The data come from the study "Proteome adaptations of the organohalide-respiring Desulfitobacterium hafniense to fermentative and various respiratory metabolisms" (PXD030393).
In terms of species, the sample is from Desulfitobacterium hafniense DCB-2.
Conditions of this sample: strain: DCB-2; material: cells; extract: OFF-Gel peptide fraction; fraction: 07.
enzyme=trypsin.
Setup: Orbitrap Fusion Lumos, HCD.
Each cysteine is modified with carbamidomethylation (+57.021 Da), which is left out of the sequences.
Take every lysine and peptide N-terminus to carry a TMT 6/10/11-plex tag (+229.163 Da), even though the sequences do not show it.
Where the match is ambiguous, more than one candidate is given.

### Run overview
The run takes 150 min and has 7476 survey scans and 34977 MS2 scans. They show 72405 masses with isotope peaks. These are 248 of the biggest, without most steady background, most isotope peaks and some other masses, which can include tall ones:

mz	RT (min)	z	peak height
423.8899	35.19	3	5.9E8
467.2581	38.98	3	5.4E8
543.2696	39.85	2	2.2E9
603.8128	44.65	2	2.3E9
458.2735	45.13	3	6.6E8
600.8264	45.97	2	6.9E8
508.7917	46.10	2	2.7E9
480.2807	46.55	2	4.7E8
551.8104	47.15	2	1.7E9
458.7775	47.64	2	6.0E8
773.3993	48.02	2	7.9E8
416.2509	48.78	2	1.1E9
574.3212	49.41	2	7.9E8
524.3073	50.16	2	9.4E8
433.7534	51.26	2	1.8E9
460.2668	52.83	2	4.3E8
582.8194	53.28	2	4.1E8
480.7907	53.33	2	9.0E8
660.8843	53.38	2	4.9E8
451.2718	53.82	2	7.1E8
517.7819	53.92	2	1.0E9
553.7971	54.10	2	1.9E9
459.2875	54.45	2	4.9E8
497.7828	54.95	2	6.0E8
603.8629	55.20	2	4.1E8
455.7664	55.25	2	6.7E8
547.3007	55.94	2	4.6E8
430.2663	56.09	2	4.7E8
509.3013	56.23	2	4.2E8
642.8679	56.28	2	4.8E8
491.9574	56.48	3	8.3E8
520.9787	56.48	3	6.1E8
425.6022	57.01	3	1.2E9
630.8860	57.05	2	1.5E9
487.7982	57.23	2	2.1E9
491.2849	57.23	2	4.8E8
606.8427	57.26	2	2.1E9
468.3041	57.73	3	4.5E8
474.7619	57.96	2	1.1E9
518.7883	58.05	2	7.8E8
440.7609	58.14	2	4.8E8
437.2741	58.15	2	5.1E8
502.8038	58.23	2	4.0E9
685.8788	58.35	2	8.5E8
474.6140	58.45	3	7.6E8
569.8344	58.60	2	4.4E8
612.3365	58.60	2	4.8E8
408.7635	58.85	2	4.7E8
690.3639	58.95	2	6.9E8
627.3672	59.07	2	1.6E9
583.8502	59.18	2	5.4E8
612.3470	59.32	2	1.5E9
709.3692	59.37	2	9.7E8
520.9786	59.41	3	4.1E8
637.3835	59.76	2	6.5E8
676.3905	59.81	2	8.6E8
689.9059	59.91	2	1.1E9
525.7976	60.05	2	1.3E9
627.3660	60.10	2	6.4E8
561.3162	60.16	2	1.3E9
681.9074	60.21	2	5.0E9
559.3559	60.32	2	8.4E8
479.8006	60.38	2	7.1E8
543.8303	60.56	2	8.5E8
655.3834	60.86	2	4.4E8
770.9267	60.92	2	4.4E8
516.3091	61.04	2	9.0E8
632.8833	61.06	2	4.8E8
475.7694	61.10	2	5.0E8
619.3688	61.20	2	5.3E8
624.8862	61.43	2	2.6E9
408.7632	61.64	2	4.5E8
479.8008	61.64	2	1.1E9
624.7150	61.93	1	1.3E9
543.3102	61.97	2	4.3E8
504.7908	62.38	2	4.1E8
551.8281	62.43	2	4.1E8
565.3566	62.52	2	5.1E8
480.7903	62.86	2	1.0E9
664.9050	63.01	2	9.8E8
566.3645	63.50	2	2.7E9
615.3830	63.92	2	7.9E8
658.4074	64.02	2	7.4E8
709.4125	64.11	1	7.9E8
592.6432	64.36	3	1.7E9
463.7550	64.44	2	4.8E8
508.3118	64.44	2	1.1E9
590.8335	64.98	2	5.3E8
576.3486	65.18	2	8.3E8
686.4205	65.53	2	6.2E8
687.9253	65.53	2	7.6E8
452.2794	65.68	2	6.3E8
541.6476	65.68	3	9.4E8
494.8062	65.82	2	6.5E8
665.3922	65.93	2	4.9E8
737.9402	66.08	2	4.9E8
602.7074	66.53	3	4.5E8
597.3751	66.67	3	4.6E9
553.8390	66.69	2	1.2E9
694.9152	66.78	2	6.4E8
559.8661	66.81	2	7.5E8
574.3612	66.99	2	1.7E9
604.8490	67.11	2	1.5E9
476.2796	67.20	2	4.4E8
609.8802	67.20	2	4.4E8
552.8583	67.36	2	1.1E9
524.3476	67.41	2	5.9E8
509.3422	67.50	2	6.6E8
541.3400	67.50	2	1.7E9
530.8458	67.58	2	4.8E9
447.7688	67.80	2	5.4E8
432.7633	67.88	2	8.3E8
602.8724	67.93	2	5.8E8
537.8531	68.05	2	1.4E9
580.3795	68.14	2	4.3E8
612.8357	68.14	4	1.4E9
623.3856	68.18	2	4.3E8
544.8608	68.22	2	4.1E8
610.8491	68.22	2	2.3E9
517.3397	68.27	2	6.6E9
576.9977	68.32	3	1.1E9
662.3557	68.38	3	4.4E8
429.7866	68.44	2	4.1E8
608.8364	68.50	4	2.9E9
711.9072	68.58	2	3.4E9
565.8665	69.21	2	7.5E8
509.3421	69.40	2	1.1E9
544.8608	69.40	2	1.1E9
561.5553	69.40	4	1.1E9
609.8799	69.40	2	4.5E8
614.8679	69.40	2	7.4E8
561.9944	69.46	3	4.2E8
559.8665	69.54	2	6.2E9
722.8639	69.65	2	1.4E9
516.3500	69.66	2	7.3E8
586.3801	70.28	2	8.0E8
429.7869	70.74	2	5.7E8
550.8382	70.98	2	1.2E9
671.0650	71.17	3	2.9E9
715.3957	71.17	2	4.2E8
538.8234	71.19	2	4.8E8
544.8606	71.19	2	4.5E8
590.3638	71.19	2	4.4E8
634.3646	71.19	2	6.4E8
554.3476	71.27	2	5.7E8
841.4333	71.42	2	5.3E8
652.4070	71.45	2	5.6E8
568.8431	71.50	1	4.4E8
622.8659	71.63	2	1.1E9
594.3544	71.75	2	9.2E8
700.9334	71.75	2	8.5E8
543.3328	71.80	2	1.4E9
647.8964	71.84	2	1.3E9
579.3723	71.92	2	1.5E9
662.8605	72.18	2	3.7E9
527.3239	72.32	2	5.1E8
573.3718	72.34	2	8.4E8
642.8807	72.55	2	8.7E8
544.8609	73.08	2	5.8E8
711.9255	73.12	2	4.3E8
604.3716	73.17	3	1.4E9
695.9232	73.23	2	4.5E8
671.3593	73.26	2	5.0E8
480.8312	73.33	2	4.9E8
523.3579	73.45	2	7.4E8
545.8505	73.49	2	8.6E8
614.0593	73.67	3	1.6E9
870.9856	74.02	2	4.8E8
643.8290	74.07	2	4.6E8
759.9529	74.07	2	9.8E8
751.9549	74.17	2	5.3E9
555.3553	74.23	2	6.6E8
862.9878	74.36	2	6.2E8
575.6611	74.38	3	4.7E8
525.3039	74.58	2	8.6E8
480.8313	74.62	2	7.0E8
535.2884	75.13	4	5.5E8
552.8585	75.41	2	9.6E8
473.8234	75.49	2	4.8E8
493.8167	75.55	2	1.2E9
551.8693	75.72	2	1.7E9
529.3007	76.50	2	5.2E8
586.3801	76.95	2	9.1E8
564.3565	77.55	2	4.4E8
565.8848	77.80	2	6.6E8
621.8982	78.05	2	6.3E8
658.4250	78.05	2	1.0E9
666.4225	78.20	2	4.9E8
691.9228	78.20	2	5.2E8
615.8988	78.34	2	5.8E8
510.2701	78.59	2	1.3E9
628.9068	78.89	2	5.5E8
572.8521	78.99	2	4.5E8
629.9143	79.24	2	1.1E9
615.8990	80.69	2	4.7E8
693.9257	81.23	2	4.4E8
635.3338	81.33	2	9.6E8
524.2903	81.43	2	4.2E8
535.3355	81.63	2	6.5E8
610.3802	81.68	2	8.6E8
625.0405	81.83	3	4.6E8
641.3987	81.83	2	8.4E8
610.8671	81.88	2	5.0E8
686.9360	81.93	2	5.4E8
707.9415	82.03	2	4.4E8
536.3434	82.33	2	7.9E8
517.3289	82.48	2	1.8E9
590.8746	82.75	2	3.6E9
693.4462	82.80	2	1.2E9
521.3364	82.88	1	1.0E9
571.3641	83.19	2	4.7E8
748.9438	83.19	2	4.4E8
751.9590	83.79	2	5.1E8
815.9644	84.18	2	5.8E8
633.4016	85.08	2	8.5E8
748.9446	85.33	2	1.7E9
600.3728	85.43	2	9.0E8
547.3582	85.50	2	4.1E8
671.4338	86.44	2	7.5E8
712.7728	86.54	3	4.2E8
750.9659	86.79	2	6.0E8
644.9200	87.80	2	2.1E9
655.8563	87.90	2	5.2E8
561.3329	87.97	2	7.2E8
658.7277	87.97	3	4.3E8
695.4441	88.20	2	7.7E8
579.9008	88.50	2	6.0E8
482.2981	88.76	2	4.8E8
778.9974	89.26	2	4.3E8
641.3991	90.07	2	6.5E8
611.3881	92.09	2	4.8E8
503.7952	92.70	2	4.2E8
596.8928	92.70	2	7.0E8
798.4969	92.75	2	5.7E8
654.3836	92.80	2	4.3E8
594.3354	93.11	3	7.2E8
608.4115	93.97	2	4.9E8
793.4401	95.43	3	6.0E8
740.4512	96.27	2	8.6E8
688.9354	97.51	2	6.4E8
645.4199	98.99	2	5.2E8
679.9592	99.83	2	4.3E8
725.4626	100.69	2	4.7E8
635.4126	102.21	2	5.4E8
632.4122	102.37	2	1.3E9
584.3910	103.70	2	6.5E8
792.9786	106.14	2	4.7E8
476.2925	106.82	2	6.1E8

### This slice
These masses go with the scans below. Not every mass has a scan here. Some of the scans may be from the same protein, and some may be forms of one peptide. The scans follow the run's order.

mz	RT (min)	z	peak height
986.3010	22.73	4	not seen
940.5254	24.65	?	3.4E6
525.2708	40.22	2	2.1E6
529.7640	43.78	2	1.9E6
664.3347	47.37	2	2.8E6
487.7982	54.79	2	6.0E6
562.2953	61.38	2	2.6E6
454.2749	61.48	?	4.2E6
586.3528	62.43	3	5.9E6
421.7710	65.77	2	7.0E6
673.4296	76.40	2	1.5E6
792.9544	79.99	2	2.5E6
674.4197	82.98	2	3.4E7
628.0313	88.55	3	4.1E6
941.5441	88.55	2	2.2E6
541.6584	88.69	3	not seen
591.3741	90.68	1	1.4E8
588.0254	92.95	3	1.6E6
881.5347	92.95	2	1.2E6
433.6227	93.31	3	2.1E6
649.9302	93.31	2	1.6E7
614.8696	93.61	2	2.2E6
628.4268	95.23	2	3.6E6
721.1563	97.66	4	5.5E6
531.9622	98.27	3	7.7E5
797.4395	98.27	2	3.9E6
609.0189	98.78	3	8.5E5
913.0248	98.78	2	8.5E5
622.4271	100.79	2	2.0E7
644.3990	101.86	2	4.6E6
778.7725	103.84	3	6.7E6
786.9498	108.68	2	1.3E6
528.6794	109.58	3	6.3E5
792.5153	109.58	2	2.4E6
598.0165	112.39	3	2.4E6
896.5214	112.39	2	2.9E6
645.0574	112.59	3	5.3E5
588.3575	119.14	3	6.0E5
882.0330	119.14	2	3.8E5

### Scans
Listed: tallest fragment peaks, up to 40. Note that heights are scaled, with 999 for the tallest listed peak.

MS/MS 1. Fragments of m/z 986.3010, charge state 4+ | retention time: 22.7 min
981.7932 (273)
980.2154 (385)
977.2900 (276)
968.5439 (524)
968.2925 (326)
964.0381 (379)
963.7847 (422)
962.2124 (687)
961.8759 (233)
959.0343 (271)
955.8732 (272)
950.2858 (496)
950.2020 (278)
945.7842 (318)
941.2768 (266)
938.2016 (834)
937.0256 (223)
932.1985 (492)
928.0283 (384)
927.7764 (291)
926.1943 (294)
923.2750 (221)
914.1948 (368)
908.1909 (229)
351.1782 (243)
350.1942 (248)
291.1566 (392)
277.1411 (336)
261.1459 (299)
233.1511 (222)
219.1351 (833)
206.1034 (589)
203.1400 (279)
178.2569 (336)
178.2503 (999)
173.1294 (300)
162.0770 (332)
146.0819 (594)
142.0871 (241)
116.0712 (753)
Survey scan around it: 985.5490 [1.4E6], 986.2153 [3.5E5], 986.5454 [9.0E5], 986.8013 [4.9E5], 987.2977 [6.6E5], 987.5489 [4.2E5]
Top candidate: no peptide assigned

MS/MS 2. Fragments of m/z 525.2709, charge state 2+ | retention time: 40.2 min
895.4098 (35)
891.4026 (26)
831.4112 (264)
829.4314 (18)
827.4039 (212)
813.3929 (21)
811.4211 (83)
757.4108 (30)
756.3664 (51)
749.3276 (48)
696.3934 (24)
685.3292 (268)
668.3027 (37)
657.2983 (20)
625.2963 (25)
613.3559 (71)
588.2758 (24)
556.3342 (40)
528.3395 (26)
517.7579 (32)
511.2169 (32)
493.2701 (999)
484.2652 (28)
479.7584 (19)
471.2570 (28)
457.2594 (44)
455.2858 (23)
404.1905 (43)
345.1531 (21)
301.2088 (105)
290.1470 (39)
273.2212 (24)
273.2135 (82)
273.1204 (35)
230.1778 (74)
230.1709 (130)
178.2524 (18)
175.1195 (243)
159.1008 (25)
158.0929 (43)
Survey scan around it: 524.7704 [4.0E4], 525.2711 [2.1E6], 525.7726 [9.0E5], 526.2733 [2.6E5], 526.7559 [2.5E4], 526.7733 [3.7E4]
Top candidate: APGTGM[+15.9949]DR 0.99
Identified fragments: 493.27 parent-64^2, 685.33 y7-64, 175.12 y1, 230.17 intact tag, 301.21 b1, 811.42 b7-64, 273.21 a1, 613.36 b5, 749.33 y7, 158.09 y1-17, 556.33 b4, 290.15 y2, 273.12 y2-17, 528.34 a4, 588.28 y6-64, 696.39 b6-64, 455.29 b3

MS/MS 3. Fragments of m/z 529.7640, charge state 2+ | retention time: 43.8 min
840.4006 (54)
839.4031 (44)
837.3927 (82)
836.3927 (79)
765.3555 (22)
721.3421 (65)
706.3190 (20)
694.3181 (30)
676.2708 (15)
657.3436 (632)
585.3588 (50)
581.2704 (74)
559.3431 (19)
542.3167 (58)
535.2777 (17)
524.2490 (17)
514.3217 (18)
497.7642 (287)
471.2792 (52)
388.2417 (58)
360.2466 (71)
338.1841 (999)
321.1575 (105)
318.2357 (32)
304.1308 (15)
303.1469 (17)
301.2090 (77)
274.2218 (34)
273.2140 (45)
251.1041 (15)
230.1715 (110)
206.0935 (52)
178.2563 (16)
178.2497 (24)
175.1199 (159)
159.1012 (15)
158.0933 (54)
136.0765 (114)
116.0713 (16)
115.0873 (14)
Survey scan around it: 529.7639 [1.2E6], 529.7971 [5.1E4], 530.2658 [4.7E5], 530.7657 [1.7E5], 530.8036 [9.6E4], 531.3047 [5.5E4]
Top candidate: ASM[+15.9949]ADYR 0.99
Identified fragments: 338.18 y2, 657.34 b5-64, 497.76 parent-64^2, 175.12 y1, 136.08 imm. Y, 230.17 intact tag, 321.16 y2-17, 301.21 b1, 360.25 a2, 721.34 b5, 542.32 b4-64, 388.24 b2, 158.09 y1-17, 471.28 b3-64, 273.21 a1, 694.32 y6-64, 535.28 b3, 524.25 y4

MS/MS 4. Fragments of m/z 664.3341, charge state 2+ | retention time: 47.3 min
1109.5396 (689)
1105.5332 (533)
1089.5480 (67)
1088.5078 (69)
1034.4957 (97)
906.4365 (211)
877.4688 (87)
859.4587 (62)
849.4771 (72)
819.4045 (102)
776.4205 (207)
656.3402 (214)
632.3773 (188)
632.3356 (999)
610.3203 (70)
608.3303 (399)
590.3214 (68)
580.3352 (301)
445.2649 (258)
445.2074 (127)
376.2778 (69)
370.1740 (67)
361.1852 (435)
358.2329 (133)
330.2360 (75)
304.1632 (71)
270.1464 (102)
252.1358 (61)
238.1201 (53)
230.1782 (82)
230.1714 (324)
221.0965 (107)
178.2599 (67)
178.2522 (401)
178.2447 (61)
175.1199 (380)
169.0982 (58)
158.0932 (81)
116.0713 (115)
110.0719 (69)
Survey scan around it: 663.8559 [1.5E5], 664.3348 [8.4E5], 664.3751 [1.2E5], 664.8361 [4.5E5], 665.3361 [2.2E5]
Top candidate: QSYPATM[+15.9949]ER 0.99
Identified fragments: 632.34 parent-64^2, 608.33 b3, 175.12 y1, 230.17 intact tag, 580.34 a3, 445.26 b2, 656.34 y6-64, 906.44 y8-64, 776.42 b5, 358.23 b1, 819.40 y7-64, 270.15 internal PAT, 877.47 b6, 158.09 y1-17, 330.24 a1, 849.48 a6, 304.16 y2, 590.32 b3-18, 1089.55 b8-64, 859.46 b6-18, 252.14 internal PAT-18

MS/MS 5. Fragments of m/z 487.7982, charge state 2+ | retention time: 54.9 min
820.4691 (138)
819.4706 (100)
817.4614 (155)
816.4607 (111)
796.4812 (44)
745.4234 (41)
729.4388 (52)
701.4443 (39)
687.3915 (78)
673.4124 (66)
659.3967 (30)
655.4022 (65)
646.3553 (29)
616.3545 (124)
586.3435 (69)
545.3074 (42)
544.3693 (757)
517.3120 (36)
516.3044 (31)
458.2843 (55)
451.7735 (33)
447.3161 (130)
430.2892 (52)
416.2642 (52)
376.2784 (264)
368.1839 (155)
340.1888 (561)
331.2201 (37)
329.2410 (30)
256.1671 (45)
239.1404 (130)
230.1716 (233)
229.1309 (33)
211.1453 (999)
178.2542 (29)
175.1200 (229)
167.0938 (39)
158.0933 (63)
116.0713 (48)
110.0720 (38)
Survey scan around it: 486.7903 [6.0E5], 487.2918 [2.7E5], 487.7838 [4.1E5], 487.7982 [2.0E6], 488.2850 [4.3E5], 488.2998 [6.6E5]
Top candidate: TVEGIAR 0.90
Identified fragments: 230.17 intact tag, 175.12 y1, 616.35 b4, 158.09 y1-17, 416.26 y4, 430.29 b2, 729.44 b5, 545.31 y5, 701.44 a5, 331.22 b1, 229.13 y2-17

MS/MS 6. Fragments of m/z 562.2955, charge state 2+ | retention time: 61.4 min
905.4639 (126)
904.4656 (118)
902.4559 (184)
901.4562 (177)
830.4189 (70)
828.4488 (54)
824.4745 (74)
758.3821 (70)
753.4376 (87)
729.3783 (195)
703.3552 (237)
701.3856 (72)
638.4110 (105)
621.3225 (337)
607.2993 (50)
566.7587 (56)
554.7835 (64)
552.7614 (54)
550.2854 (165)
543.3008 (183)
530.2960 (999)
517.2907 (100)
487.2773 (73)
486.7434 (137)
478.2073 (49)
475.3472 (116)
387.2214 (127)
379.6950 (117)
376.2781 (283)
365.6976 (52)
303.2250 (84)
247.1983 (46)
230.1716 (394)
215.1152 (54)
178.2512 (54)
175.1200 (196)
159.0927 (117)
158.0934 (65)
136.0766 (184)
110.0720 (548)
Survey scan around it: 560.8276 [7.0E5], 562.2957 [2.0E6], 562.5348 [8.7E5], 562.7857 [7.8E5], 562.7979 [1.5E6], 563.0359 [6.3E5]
Top candidate: TM[+15.9949]EWVGR 0.90
Identified fragments: 530.30 parent-64^2, 230.17 intact tag, 175.12 y1, 729.38 b4-64, 543.30 b3-64, 159.09 imm. W, 517.29 y4, 303.23 a1, 158.09 y1-17, 828.45 b5-64, 215.12 y2-17, 607.30 b3

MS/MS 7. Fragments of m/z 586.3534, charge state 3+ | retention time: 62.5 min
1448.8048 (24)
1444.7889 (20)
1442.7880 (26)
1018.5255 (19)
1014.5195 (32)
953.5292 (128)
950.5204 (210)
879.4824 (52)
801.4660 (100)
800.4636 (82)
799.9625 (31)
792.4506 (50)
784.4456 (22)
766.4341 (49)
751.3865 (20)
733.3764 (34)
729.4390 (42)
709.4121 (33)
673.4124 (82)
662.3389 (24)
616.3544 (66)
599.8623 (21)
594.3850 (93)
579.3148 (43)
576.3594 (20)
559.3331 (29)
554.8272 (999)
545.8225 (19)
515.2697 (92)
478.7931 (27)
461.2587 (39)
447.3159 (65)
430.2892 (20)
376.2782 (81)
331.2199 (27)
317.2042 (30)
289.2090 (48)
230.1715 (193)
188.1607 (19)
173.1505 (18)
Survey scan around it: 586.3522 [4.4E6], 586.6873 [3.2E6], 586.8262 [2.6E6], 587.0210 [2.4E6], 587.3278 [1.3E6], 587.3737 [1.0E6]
Compared with scan 5, the neutral mass is about 782.46 Da heavier. The peaks in common include scan 5's b1, b2, b4 and b5.
Top candidate: TVEGIARQPEAK 0.99
Identified fragments: 230.17 intact tag, 801.47 y5, 673.41 y4, 376.28 y1, 616.35 b4, 447.32 y2, 729.44 b5, 559.33 b3, 331.22 b1, 478.79 b7^2, 784.45 y5-17, 599.86 y9^2, 430.29 b2, 576.36 y3

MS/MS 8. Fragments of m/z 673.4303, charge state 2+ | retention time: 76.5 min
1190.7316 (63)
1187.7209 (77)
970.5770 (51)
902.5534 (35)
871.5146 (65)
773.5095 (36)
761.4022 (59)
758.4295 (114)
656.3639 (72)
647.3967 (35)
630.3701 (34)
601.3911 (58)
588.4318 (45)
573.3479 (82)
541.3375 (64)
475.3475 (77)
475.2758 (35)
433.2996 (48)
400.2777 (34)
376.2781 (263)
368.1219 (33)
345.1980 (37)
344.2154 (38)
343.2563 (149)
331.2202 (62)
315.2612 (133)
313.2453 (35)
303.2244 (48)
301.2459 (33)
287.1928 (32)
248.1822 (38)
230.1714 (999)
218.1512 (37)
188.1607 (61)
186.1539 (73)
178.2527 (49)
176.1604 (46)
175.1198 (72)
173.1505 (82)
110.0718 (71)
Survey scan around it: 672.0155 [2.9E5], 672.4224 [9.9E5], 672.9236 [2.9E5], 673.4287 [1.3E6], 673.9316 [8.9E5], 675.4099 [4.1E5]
Top candidate: TLEGQIVK 0.99
Identified fragments: 230.17 intact tag, 376.28 y1, 758.43 b5, 573.35 b3, 475.35 y2, 871.51 b6, 331.22 b1, 970.58 b7, 303.22 a1, 588.43 y3, 773.51 y5, 902.55 y6, 630.37 b4

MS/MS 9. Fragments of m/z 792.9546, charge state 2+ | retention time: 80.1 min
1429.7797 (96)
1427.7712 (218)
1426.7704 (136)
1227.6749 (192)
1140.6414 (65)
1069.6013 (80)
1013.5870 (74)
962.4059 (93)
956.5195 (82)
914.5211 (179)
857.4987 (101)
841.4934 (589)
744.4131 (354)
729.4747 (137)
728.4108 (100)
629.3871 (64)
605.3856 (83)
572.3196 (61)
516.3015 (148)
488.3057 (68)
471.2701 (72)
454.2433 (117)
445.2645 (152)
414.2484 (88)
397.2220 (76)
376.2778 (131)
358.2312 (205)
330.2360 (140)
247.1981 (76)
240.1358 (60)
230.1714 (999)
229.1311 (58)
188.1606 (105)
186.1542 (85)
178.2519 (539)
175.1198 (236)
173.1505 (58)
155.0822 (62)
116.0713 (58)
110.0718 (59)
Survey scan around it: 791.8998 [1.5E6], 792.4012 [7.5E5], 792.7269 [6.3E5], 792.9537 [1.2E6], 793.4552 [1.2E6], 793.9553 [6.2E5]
Top candidate: QSALDLGVTGPAAR 0.99
Identified fragments: 230.17 intact tag, 841.49 y9, 744.41 b5, 175.12 y1, 358.23 b1, 1227.67 y13, 914.52 b7, 445.26 b2, 516.30 b3, 330.24 a1, 454.24 y5-17, 857.50 b6, 728.41 y8, 414.25 y4, 956.52 y10, 1069.60 y11, 397.22 y4-17, 1013.59 b8, 471.27 y5, 488.31 a3, 1140.64 y12, 629.39 b4, 155.08 internal GP, 572.32 y6, 240.14 internal PAA, 229.13 y2-17

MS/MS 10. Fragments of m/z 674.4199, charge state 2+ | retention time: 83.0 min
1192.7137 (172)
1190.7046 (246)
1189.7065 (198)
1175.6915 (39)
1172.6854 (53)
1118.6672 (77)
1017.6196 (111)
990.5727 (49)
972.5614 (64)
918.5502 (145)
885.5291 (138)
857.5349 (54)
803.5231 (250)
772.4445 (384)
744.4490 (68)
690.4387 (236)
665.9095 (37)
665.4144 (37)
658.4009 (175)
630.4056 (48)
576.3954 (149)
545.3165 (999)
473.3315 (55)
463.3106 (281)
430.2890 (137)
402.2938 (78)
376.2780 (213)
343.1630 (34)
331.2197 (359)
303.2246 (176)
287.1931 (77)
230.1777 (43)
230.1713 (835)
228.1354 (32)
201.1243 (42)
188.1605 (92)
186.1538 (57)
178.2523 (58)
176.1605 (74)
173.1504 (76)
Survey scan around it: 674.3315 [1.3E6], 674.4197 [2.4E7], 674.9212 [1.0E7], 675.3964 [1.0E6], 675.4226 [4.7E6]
Top candidate: TVDINLSK 0.99
Identified fragments: 545.32 b3, 230.17 intact tag, 772.44 b5, 331.22 b1, 463.31 y2, 803.52 y5, 690.44 y4, 376.28 y1, 303.22 a1, 658.40 b4, 576.40 y3, 918.55 y6, 885.53 b6, 430.29 b2, 1017.62 y7, 402.29 a2, 744.45 a5, 972.56 b7, 857.53 a6, 630.41 a4, 201.12 internal LS, 665.91 parent-17^2, 665.41 parent-18^2, 343.16 internal DIN, 228.14 internal IN

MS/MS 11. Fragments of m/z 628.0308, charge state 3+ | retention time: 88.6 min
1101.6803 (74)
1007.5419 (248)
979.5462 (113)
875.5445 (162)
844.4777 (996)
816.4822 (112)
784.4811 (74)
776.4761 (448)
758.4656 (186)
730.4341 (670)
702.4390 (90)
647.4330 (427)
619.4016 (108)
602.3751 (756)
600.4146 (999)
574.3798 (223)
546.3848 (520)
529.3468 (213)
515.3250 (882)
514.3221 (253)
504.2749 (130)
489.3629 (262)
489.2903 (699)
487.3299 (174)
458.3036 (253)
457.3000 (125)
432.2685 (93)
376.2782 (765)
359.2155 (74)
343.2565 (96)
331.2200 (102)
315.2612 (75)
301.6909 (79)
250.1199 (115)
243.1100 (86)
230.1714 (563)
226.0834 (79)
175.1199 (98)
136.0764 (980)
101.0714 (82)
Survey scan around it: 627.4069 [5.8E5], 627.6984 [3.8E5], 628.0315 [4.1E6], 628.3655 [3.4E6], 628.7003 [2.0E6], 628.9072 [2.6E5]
Top candidate: TTGLQNYVETGIK 0.99
Identified fragments: 844.48 b6, 136.08 imm. Y, 376.28 y1, 602.38 b4, 489.29 b3, 730.43 b5, 230.17 intact tag, 546.38 y3, 776.48 y5, 647.43 y4, 489.36 y2, 1007.54 b7, 574.38 a4, 758.47 y5-18, 875.54 y6, 979.55 a7, 816.48 a6, 331.22 b1, 432.27 b2, 702.44 a5, 243.11 internal QN, 101.07 imm. Q

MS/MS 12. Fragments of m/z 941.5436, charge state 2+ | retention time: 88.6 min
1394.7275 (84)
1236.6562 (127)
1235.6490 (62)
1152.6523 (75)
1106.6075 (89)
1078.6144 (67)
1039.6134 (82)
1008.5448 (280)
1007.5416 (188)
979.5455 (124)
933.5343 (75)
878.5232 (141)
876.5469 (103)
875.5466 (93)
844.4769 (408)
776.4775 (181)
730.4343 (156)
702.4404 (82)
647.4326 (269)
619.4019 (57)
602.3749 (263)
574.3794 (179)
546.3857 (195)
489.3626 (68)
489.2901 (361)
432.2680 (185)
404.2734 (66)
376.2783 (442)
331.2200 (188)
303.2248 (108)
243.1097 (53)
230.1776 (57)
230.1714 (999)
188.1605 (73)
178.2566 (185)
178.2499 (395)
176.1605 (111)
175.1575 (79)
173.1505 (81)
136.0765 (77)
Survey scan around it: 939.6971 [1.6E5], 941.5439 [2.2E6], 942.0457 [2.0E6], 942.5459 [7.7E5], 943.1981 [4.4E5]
Same neutral mass as scan 11, in a different charge state and at about the same time. The peaks in common include that scan's b6, b7, y1, y2, y3, y4, y5 and y6.
Top candidate: TTGLQNYVETGIK 0.99
Identified fragments: 230.17 intact tag, 376.28 y1, 844.48 b6, 489.29 b3, 647.43 y4, 602.37 b4, 546.39 y3, 1007.54 b7, 331.22 b1, 432.27 b2, 776.48 y5, 574.38 a4, 730.43 b5, 979.55 a7, 303.22 a1, 876.55 y6+i, 875.55 y6, 1106.61 b8, 702.44 a5, 136.08 imm. Y, 1152.65 y8, 489.36 y2, 1078.61 a8, 404.27 a2, 1235.65 b9, 243.11 internal QN

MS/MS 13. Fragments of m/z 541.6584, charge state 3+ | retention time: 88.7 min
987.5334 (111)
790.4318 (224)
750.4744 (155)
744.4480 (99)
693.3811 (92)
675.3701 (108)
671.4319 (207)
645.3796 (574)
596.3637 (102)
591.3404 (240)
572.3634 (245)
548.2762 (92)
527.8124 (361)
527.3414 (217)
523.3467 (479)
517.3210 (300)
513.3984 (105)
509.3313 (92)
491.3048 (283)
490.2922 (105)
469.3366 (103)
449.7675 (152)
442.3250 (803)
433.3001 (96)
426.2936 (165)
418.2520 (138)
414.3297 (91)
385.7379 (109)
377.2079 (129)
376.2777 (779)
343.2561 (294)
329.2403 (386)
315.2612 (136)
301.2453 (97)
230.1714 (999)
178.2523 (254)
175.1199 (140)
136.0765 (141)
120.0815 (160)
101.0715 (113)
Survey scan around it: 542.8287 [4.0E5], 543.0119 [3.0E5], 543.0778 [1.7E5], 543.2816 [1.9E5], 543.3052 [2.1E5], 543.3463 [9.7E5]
Top candidate: TSVQVEGGLFK 0.99
Identified fragments: 230.17 intact tag, 376.28 y1, 645.38 b4, 523.35 y2, 517.32 b3, 120.08 imm. F, 750.47 y5, 418.25 b2, 101.07 imm. Q, 987.53 b8, 744.45 b5

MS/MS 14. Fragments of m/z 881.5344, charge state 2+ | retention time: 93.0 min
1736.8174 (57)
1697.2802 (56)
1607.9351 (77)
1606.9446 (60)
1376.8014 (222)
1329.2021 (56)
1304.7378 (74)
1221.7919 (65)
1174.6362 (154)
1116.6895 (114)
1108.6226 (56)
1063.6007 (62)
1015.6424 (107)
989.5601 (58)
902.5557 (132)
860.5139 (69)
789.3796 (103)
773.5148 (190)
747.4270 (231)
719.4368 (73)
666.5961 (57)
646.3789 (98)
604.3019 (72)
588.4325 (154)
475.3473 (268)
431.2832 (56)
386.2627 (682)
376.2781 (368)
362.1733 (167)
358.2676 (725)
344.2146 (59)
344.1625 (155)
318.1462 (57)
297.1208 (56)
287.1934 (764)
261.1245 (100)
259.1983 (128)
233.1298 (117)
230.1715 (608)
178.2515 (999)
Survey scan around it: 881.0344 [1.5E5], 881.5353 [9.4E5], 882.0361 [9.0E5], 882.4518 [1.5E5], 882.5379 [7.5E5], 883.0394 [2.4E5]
Compared with scan 8, this peptide measures about 416.21 Da heavier. Shared peaks include that scan's y1, y2, y3, y5 and y6. Moved by the same mass: scan 8's b1 to 747.43 (b5 here), b3 to 989.56 (b7 here), b5 to 1174.64 (b9 here).
Top candidate: GVPYTLEGQIVK 0.99
Identified fragments: 287.19 b1, 358.27 a2, 386.26 b2, 230.17 intact tag, 376.28 y1, 475.35 y2, 747.43 b5, 1376.80 y10, 773.51 y5, 362.17 internal PYT, 344.16 internal PYT-18, 1174.64 b9, 588.43 y3, 902.56 y6, 259.20 a1, 233.13 internal PY-28, 1116.69 y8, 1015.64 y7, 261.12 internal PY, 646.38 b4, 719.44 a5, 604.30 internal PYTLE, 860.51 b6, 989.56 b7

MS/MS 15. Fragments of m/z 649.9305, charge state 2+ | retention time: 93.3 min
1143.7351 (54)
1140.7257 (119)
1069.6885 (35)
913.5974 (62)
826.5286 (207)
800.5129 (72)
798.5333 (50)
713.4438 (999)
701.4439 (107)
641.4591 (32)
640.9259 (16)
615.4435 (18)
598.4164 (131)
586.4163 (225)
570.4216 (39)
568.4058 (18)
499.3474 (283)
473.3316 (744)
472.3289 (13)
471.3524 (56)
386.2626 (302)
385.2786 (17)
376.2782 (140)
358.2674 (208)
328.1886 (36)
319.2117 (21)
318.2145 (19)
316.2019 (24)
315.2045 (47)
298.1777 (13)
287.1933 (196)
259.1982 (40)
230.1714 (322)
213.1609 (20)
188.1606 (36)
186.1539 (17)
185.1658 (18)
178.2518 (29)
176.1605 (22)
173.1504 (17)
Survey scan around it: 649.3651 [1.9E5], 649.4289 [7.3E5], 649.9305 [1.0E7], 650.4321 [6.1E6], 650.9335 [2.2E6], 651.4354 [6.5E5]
Top candidate: GVLVDIPK 0.99
Identified fragments: 713.44 b5, 473.33 y2, 230.17 intact tag, 386.26 b2, 499.35 b3, 586.42 y3, 358.27 a2, 826.53 b6, 287.19 b1, 376.28 y1, 598.42 b4, 701.44 y4, 800.51 y5, 913.60 y6, 471.35 a3, 798.53 a6, 259.20 a1, 570.42 a4, 328.19 internal LVD, 213.16 internal VL, 568.41 y3-18, 185.17 internal VL-28, 640.93 parent-18^2

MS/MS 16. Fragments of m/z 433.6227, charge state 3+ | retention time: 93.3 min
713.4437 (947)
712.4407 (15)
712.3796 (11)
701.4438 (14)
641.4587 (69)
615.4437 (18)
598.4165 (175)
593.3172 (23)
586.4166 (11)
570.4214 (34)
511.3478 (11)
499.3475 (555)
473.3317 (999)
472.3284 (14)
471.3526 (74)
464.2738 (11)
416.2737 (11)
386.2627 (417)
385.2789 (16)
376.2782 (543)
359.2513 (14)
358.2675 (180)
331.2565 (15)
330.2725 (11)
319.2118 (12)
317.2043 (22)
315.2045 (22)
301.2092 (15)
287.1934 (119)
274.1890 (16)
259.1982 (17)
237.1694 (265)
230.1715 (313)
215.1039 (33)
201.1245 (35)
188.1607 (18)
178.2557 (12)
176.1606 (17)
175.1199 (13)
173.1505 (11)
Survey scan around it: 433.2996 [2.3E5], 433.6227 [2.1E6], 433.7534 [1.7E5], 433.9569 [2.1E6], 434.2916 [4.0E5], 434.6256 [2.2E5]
Same neutral mass as scan 15, at another charge and at about the same time. The peaks in common include scan 15's b2, b3, b4, b5, y1, y2, y3 and y4.
Top candidate: GVLVDIPK 0.99
Identified fragments: 473.33 y2, 713.44 b5, 499.35 b3, 376.28 y1, 386.26 b2, 230.17 intact tag, 237.17 y2^2, 358.27 a2, 598.42 b4, 287.19 b1, 471.35 a3, 570.42 a4, 215.10 internal VD, 259.20 a1, 701.44 y4, 359.25 y1-17, 586.42 y3

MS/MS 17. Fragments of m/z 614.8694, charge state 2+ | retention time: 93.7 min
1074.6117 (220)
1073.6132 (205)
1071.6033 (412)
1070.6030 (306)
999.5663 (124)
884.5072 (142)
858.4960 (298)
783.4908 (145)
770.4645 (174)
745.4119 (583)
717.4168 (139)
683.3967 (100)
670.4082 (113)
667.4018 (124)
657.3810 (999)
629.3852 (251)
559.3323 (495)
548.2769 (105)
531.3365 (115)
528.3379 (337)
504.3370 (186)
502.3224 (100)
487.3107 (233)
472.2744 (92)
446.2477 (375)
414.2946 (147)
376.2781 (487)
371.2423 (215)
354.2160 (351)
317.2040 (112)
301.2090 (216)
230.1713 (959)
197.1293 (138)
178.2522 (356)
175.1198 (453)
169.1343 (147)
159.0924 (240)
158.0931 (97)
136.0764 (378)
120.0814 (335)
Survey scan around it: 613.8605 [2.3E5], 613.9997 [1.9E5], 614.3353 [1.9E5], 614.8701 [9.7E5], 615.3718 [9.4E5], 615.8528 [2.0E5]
Top candidate: SEIWIPVR 0.99
Identified fragments: 230.17 intact tag, 745.41 b4, 559.33 b3, 175.12 y1, 446.25 b2, 354.22 y3-17, 858.50 b5, 159.09 imm. W, 371.24 y3, 783.49 y6, 717.42 a4, 531.34 a3, 670.41 y5, 317.20 b1, 158.09 y1-17

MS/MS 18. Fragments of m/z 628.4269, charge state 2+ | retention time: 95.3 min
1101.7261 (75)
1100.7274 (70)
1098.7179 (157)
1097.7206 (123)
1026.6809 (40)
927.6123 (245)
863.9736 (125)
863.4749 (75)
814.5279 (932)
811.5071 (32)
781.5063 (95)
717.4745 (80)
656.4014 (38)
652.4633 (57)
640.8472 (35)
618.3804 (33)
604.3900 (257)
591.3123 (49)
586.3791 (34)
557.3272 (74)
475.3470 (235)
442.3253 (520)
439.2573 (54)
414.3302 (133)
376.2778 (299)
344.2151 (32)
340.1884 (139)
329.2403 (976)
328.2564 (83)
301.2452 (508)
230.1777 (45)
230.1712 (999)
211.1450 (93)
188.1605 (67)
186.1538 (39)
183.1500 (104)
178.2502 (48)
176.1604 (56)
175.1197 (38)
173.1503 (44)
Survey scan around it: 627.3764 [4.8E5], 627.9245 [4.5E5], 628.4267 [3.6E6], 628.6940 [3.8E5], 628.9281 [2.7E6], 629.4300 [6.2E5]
Top candidate: VIPIEVK 0.99
Identified fragments: 230.17 intact tag, 329.24 b1, 814.53 y5, 442.33 b2, 301.25 a1, 376.28 y1, 604.39 y3, 927.61 y6, 475.35 y2, 340.19 internal PIE, 414.33 a2, 183.15 internal IP-28, 781.51 b5, 211.15 internal IP, 717.47 y4, 652.46 b4, 439.26 internal PIEV, 586.38 y3-18

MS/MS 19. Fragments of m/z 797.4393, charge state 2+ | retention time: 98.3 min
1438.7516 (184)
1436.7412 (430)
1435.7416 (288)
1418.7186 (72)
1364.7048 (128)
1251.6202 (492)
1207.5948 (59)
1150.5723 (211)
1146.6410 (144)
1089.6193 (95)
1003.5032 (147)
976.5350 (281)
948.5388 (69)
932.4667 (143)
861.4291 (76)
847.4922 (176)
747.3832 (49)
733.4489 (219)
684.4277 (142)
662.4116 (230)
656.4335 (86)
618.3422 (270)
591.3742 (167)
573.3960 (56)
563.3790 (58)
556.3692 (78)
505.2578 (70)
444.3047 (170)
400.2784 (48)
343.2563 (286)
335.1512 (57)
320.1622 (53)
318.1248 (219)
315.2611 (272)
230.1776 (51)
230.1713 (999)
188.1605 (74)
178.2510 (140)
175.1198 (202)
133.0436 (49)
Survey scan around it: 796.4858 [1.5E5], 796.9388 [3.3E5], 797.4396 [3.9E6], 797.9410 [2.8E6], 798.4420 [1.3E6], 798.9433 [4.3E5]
Top candidate: ITFAANELGICR 0.99
Identified fragments: 230.17 intact tag, 1251.62 y11, 343.26 b1, 976.54 b7, 315.26 a1, 618.34 y5, 662.41 b4, 318.12 y2-17, 733.45 b5, 1150.57 y10, 175.12 y1, 847.49 b6, 444.30 b2, 591.37 b3, 1003.50 y9, 1146.64 b9, 932.47 y8, 1089.62 b8, 861.43 y7, 505.26 y4, 948.54 a7, 563.38 a3, 335.15 y2, 320.16 internal TFA, 747.38 y6, 133.04 imm. C(cam)

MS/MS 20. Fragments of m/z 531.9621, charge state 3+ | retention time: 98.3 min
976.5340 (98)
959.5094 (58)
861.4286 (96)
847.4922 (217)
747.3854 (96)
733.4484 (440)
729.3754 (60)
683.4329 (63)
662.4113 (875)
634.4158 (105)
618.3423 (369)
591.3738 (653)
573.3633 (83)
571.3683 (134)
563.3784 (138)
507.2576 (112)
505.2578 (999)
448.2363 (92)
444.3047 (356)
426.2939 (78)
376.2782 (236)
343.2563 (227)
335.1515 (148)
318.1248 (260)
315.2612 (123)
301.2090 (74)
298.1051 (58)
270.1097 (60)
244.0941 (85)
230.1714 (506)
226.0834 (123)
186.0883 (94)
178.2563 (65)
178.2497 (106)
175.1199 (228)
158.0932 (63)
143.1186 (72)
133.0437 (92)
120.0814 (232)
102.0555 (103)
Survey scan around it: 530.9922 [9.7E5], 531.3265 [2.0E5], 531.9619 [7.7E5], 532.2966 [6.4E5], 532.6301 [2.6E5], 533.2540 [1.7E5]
Same neutral mass as scan 19, in a different charge state and at about the same time. Shared peaks include that scan's b6, b7, y1, y2, y4, y5, y6 and y7.
Top candidate: ITFAANELGICR 0.99
Identified fragments: 505.26 y4, 662.41 b4, 591.37 b3, 230.17 intact tag, 733.45 b5, 618.34 y5, 444.30 b2, 318.12 y2-17, 120.08 imm. F, 175.12 y1, 343.26 b1, 847.49 b6, 335.15 y2, 563.38 a3, 226.08 internal NE-18, 315.26 a1, 634.42 a4, 102.06 imm. E, 976.53 b7, 861.43 y7, 747.39 y6, 186.09 internal AN, 133.04 imm. C(cam), 448.24 y3, 244.09 internal NE, 573.36 b3-18, 426.29 b2-18, 158.09 y1-17, 729.38 y6-18, 959.51 b7-17

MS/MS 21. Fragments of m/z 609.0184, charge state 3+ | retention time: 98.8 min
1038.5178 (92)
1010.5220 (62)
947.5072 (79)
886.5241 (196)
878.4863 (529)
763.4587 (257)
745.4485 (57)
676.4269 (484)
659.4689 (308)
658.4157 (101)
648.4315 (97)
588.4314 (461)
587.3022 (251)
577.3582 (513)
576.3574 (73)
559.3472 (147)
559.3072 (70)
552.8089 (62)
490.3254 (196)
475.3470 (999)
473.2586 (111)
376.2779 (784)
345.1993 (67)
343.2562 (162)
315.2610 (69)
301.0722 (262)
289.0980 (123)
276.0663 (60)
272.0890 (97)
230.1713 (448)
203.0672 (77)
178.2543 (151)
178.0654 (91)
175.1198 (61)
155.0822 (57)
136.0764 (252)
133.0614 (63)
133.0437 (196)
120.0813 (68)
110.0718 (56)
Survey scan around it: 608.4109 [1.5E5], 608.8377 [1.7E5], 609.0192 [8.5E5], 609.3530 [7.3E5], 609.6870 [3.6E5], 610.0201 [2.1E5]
Top candidate: LFSVSDCQAIVK 0.99
Identified fragments: 475.35 y2, 376.28 y1, 878.49 b6, 577.36 b3, 676.43 b4, 588.43 y3, 230.17 intact tag, 659.47 y4, 763.46 b5, 133.04 imm. C(cam), 490.33 b2, 343.26 b1, 559.35 b3-18, 289.10 internal CQ, 658.42 b4-18, 648.43 a4, 1038.52 b7, 203.07 internal SD, 315.26 a1, 120.08 imm. F, 1010.52 a7, 276.07 internal DC, 745.45 b5-18

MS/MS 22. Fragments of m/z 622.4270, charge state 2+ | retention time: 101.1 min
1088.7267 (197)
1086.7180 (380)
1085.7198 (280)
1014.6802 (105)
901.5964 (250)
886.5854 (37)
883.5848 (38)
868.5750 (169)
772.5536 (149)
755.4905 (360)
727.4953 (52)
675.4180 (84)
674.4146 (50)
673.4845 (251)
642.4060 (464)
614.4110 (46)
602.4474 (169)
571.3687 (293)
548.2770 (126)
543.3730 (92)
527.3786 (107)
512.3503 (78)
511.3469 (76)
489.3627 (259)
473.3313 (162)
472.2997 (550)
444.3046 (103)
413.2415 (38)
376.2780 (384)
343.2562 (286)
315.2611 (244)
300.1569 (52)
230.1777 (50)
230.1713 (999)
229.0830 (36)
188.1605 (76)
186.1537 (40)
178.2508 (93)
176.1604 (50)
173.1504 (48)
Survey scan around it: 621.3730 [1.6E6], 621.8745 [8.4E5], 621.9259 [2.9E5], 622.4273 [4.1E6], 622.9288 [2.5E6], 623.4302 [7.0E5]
Top candidate: IEVALLK 0.99
Identified fragments: 230.17 intact tag, 472.30 b2, 642.41 b4, 376.28 y1, 755.49 b5, 571.37 b3, 343.26 b1, 489.36 y2, 673.48 y4, 901.60 y6, 315.26 a1, 602.45 y3, 868.58 b6, 772.55 y5, 444.30 a2, 543.37 a3, 727.50 a5, 300.16 internal EVA, 614.41 a4, 883.58 y6-18, 413.24 internal EVAL

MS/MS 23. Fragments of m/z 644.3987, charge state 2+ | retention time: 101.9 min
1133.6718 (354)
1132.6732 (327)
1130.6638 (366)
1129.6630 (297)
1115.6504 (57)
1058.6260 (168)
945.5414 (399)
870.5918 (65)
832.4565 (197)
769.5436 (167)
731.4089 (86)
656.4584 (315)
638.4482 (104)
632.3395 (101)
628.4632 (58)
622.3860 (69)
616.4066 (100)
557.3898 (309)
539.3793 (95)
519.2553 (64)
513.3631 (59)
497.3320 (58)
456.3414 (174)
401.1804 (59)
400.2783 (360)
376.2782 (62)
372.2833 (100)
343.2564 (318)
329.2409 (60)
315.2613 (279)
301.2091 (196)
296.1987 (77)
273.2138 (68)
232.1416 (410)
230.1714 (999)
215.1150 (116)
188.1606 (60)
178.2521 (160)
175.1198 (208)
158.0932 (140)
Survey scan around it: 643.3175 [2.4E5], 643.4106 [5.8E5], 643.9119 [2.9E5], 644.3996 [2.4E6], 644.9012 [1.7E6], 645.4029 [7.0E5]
Top candidate: ILTVLTGEGR 0.99
Identified fragments: 230.17 intact tag, 232.14 y2, 945.54 y9, 343.26 b1, 656.46 b4, 557.39 b3, 315.26 a1, 175.12 y1, 832.46 y8, 456.34 b2, 769.54 b5, 158.09 y1-17, 215.12 y2-17, 638.45 b4-18, 632.34 y6, 539.38 b3-18, 731.41 y7, 870.59 b6, 519.26 y5, 401.18 y4-17, 628.46 a4

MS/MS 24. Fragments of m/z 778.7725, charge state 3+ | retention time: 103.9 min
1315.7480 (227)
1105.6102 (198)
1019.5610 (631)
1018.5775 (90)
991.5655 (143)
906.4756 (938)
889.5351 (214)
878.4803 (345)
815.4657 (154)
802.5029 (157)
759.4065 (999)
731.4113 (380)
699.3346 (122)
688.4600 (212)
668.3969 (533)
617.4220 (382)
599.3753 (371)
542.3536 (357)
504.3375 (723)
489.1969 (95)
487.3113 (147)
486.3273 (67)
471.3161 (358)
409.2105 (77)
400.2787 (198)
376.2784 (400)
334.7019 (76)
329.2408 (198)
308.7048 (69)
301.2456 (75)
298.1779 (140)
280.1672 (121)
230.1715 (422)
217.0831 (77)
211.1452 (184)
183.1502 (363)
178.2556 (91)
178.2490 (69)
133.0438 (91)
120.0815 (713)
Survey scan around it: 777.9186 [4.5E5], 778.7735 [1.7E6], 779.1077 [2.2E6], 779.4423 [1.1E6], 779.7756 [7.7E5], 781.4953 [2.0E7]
Top candidate: VAAAGCFLPLSESNAIQK 0.99
Identified fragments: 759.41 b6, 906.48 b7, 504.34 y2, 120.08 imm. F, 1019.56 b8, 230.17 intact tag, 376.28 y1, 617.42 y3, 731.41 a6, 599.38 b5, 183.15 internal LP-28, 471.32 b3, 542.35 b4, 878.48 a7, 1315.75 y10, 889.54 y6, 688.46 y4, 329.24 b1, 400.28 b2, 1105.61 y8, 211.15 internal LP, 802.50 y5, 487.31 y2-17, 991.57 a8, 298.18 internal PLS, 280.17 internal PLS-18, 133.04 imm. C(cam), 1018.58 y7, 217.08 internal SE, 301.25 a1, 486.33 y2-18

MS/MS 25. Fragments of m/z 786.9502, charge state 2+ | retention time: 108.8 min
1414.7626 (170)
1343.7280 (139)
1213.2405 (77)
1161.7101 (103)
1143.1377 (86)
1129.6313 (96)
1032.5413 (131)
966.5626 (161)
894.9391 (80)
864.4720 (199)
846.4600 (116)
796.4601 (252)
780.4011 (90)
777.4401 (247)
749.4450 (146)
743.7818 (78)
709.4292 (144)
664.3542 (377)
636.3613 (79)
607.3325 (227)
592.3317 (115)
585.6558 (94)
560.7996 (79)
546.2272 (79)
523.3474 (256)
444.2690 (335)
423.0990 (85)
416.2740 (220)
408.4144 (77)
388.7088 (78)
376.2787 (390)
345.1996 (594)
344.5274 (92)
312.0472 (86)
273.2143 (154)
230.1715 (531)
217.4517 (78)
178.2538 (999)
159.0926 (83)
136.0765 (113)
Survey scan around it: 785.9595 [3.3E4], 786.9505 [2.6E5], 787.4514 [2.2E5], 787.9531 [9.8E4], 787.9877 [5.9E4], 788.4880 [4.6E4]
Top candidate: DVYGISWFK 0.99
Identified fragments: 345.20 b1, 230.17 intact tag, 376.28 y1, 664.35 b4, 444.27 b2, 523.35 y2, 796.46 y4, 777.44 b5, 607.33 b3, 416.27 a2, 864.47 b6, 966.56 y6, 749.45 a5, 709.43 y3, 1032.54 b7-18, 846.46 b6-18, 136.08 imm. Y, 1129.63 y7, 159.09 imm. W, 636.36 a4

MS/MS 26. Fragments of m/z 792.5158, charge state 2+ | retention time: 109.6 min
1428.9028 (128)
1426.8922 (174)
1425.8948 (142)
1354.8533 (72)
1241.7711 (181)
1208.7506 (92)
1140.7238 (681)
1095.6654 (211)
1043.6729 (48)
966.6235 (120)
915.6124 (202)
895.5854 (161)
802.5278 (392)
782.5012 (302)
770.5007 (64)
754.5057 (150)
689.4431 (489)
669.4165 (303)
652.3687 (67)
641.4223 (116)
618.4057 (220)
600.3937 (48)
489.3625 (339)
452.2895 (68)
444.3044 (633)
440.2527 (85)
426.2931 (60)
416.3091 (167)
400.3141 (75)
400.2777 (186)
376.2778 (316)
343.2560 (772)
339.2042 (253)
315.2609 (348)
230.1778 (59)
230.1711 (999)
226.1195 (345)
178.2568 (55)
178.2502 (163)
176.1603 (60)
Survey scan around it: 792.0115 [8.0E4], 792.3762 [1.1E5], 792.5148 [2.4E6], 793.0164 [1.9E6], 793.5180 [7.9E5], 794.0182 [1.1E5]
Top candidate: LTPQIIAELK 0.99
Identified fragments: 230.17 intact tag, 343.26 b1, 1140.72 y8, 444.30 b2, 689.44 y4, 802.53 y5, 315.26 a1, 226.12 internal PQ, 489.36 y2, 376.28 y1, 669.42 b4, 782.50 b5, 339.20 internal PQI, 618.41 y3, 1095.67 b8, 915.61 y6, 1241.77 y9, 416.31 a2, 895.59 b6, 754.51 a5, 966.62 b7, 641.42 a4, 1208.75 b9, 440.25 internal TPQI, 452.29 internal PQII, 652.37 internal PQIIAE, 426.29 b2-18, 600.39 y3-18, 1043.67 y7

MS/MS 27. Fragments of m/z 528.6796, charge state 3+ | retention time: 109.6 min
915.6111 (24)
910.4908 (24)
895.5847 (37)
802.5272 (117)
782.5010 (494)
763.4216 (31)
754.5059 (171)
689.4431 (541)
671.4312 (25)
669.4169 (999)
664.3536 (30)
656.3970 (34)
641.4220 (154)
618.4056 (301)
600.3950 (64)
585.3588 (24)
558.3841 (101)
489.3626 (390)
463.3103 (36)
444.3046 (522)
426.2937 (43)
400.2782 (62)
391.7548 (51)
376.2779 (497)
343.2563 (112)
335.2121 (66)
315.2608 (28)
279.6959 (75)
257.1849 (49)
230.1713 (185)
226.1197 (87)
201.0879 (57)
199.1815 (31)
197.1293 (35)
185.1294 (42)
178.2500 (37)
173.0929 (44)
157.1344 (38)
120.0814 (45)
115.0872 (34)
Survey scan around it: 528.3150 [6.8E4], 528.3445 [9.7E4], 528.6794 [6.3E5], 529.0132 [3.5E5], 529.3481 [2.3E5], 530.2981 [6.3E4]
Same neutral mass as scan 26, at another charge and at about the same time. Recurring here: that scan's b5, b6, y1, y2, y3, y4, y5 and y6.
Top candidate: LTPQIIAELK 0.99
Identified fragments: 669.42 b4, 689.44 y4, 444.30 b2, 376.28 y1, 782.50 b5, 489.36 y2, 618.41 y3, 230.17 intact tag, 754.51 a5, 641.42 a4, 802.53 y5, 343.26 b1, 226.12 internal PQ, 600.40 y3-18, 201.09 internal AE, 173.09 internal AE-28, 426.29 b2-18, 185.13 internal IA, 157.13 internal IA-28, 895.58 b6, 315.26 a1, 671.43 y4-18, 915.61 y6

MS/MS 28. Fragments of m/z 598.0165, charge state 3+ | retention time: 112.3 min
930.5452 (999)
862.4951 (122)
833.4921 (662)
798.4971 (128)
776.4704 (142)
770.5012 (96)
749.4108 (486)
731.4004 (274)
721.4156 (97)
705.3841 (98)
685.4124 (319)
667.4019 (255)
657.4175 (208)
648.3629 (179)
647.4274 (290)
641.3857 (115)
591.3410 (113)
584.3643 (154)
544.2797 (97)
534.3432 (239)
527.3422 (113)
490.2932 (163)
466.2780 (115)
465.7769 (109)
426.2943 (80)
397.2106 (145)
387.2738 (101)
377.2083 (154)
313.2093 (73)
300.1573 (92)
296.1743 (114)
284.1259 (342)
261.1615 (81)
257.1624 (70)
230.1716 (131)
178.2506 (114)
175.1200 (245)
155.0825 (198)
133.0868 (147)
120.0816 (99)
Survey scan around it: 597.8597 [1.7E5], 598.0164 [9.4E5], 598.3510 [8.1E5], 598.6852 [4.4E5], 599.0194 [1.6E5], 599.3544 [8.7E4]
Top candidate: M[+15.9949]ITGTLPGELFIVR 0.99
Identified fragments: 930.55 y8, 833.49 y7, 749.41 b5, 284.13 internal PGE, 685.41 b5-64, 647.43 y5, 731.40 b5-18, 175.12 y1, 534.34 y4, 155.08 internal PG, 648.36 b4, 490.29 b2, 584.36 b4-64, 377.21 b1, 397.21 internal LPGE, 776.47 y6, 230.17 intact tag, 798.50 b6-64, 862.50 b6, 466.28 y8^2+i, 591.34 b3, 527.34 b3-64, 465.78 y8^2, 387.27 y3, 120.08 imm. F, 544.28 internal PGELF, 721.42 a5, 300.16 internal GEL, 261.16 internal LF, 426.29 b2-64, 257.16 y2-17

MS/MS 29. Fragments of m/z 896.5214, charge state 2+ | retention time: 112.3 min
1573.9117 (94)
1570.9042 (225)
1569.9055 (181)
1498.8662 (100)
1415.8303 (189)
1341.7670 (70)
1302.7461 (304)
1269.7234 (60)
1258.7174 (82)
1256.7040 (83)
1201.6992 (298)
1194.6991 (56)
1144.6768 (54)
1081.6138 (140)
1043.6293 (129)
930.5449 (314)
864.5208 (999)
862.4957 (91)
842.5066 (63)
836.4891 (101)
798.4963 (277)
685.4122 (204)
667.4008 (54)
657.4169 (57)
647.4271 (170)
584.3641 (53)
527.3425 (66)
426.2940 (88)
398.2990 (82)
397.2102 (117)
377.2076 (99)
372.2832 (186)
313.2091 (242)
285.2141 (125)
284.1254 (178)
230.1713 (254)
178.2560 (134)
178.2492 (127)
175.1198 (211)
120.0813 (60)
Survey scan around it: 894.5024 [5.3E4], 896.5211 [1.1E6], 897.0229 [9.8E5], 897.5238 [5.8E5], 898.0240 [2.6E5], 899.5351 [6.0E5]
Same neutral mass as scan 28, in a different charge state and at about the same time. Shared peaks include that scan's b1, b6, y1, y5 and y8.
Top candidate: M[+15.9949]ITGTLPGELFIVR 0.99
Identified fragments: 864.52 parent-64^2, 930.54 y8, 1302.75 y12, 1201.70 y11, 798.50 b6-64, 230.17 intact tag, 175.12 y1, 685.41 b5-64, 1415.83 y13, 284.13 internal PGE, 647.43 y5, 1081.61 b9-64, 1043.63 y9, 397.21 internal LPGE, 377.21 b1, 862.50 b6, 426.29 b2-64, 1341.77 b11-64, 527.34 b3-64, 120.08 imm. F, 1194.70 b10-64, 1144.68 y10, 584.36 b4-64

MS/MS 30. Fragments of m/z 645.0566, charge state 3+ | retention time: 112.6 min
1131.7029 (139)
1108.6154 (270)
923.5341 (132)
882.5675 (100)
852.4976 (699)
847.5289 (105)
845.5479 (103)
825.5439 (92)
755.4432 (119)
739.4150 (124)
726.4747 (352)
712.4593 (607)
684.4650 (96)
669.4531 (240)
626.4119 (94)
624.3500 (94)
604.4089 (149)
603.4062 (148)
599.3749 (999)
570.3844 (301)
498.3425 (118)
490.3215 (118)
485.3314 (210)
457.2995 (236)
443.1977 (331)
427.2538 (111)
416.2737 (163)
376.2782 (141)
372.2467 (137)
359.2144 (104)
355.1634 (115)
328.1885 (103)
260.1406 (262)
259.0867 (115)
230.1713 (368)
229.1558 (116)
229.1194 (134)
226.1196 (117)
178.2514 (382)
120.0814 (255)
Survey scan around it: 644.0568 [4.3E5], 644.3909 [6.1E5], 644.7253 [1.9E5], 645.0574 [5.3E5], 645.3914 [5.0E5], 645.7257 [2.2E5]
Top candidate: AALNLLGQAPQELRPL 0.99
Identified fragments: 599.37 b4, 852.50 y7, 712.46 b5, 230.17 intact tag, 1108.62 y10, 485.33 b3, 372.25 b2, 923.53 y8, 755.44 y6, 498.34 y4, 226.12 internal PQ, 229.16 y2, 355.16 internal PQE, 882.57 b7, 684.47 a5, 624.35 internal PQELR, 825.54 b6

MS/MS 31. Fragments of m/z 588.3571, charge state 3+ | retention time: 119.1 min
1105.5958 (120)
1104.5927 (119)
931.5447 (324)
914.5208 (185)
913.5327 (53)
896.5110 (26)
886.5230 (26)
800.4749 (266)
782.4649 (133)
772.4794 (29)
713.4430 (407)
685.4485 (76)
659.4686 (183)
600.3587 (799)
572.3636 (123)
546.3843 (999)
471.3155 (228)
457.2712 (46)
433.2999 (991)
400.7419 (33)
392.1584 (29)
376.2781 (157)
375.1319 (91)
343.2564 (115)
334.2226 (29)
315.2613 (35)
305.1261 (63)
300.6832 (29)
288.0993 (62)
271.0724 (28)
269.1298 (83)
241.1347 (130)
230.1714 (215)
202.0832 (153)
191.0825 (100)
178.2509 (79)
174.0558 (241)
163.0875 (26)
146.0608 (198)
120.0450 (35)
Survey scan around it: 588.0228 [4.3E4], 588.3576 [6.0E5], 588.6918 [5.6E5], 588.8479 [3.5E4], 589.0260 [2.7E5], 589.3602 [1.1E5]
Top candidate: LQEISNW[+3.9949]LIGK 0.90
Identified fragments: 546.38 y3, 433.30 y2, 600.36 b3, 713.44 b4, 800.47 b5, 471.32 b2, 230.17 intact tag, 914.52 b6, 659.47 y4, 376.28 y1, 202.08 internal SN, 782.46 b5-18, 572.36 a3, 1105.60 b7+i, 1104.59 b7, 343.26 b1, 685.45 a4, 305.13 internal NW[+3.9949], 315.26 a1, 772.48 a5, 392.16 internal SNW[+3.9949], 886.52 a6, 896.51 b6-18

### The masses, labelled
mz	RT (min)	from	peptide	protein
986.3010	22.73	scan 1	unknown	-
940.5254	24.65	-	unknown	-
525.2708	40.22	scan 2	APGTGM[+15.9949]DR	60 kDa chaperonin (B8FVZ4)
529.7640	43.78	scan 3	ASM[+15.9949]ADYR	ATPase (B8FR21)
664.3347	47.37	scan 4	QSYPATM[+15.9949]ER	60 kDa chaperonin (B8FVZ4)
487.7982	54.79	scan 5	TVEGIAR	atpE
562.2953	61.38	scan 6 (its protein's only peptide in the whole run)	TM[+15.9949]EWVGR	Radical SAM core domain-containing protein (B8G273) (rests on one peptide)
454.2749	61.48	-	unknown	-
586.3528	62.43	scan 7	TVEGIARQPEAK	atpE
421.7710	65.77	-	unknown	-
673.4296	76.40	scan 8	TLEGQIVK	Deoxyguanosinetriphosphate triphosphohydrolase (B8FTY4)
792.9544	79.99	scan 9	QSALDLGVTGPAAR	NADH dehydrogenase (Ubiquinone) 30 kDa subunit (B8FUL9)
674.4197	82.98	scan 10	TVDINLSK	Prokaryotic membrane lipoprotein lipid attachment site profile (B8FYR9)
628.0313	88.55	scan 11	TTGLQNYVETGIK	dacA
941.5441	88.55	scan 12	TTGLQNYVETGIK	dacA
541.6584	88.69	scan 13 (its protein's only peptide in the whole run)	TSVQVEGGLFK	NADH dehydrogenase (Quinone) (B8FUM3) (rests on one peptide)
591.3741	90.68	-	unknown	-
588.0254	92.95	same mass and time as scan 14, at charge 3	GVPYTLEGQIVK	Deoxyguanosinetriphosphate triphosphohydrolase (B8FTY4)
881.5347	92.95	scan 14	GVPYTLEGQIVK	Deoxyguanosinetriphosphate triphosphohydrolase (B8FTY4)
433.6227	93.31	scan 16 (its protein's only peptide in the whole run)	GVLVDIPK	4Fe-4S ferredoxin iron-sulfur binding domain protein (B8FXM0) (rests on one peptide)
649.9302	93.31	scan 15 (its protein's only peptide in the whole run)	GVLVDIPK	4Fe-4S ferredoxin iron-sulfur binding domain protein (B8FXM0) (rests on one peptide)
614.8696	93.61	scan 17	SEIWIPVR	Transcriptional regulator, AraC family (B8FSN2)
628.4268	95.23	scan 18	VIPIEVK	ATPase (B8FR21)
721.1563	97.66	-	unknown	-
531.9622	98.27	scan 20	ITFAANELGICR	Putative RNA methylase (B8G1K8)
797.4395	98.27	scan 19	ITFAANELGICR	Putative RNA methylase (B8G1K8)
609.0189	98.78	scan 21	LFSVSDCQAIVK	Putative RNA methylase (B8G1K8)
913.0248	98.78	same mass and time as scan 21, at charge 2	LFSVSDCQAIVK	Putative RNA methylase (B8G1K8)
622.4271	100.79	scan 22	IEVALLK	Putative RNA methylase (B8G1K8)
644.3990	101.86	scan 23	ILTVLTGEGR	Deoxyguanosinetriphosphate triphosphohydrolase (B8FTY4)
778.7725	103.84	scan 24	VAAAGCFLPLSESNAIQK	dacA
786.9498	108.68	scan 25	DVYGISWFK	Putative RNA methylase (B8G1K8)
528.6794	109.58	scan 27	LTPQIIAELK	Transcriptional regulator, AraC family (B8FSN2)
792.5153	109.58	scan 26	LTPQIIAELK	Transcriptional regulator, AraC family (B8FSN2)
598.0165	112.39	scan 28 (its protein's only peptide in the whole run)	M[+15.9949]ITGTLPGELFIVR	Carbonic anhydrase (B8FW74) (rests on one peptide)
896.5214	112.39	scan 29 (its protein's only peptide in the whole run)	M[+15.9949]ITGTLPGELFIVR	Carbonic anhydrase (B8FW74) (rests on one peptide)
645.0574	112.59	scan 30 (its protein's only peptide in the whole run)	AALNLLGQAPQELRPL	Polypeptide-transport-associated domain protein FtsQ-type (B8FT53) (rests on one peptide)
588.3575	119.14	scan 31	LQEISNW[+3.9949]LIGK	Prokaryotic membrane lipoprotein lipid attachment site profile (B8FYR9)
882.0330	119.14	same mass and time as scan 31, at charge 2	LQEISNW[+3.9949]LIGK	Prokaryotic membrane lipoprotein lipid attachment site profile (B8FYR9)

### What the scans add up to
- Scans 2 and 4: 2 peptides of 60 kDa chaperonin (Dhaf_0716, B8FVZ4). These scans cover residues 138-146 and 280-287 of its 541 residues.
- Scans 3 and 18: 2 peptides of ATPase (Dhaf_3692, B8FR21). These scans cover residues 376-382 and 407-413 of its 437 residues.
- Scans 5 and 7: 2 peptides of ATP synthase subunit c (atpE, B8FZ39). These scans cover residues 33-44 of its 76 residues.
- Scans 8, 14 and 23: 3 peptides of Deoxyguanosinetriphosphate triphosphohydrolase (Dhaf_4219, B8FTY4). These scans cover residues 139-148 and 167-178 of its 329 residues.
- Scans 10 and 31: 2 peptides of Prokaryotic membrane lipoprotein lipid attachment site profile (Dhaf_2969, B8FYR9). These scans cover residues 160-167 and 210-220 of its 330 residues.
- Scans 11, 12 and 24: 2 peptides of Diadenylate cyclase (dacA, B8FX09). These scans cover residues 140-152 and 184-201 of its 271 residues.
- Scans 17, 26 and 27: 2 peptides of Transcriptional regulator, AraC family (Dhaf_2210, B8FSN2). These scans cover residues 165-174 and 280-287 of its 291 residues.
- Scans 19, 20, 21, 22 and 25: 4 peptides of Putative RNA methylase (Dhaf_3242, B8G1K8). These scans cover residues 37-48, 104-115, 124-132 and 140-146 of its 382 residues.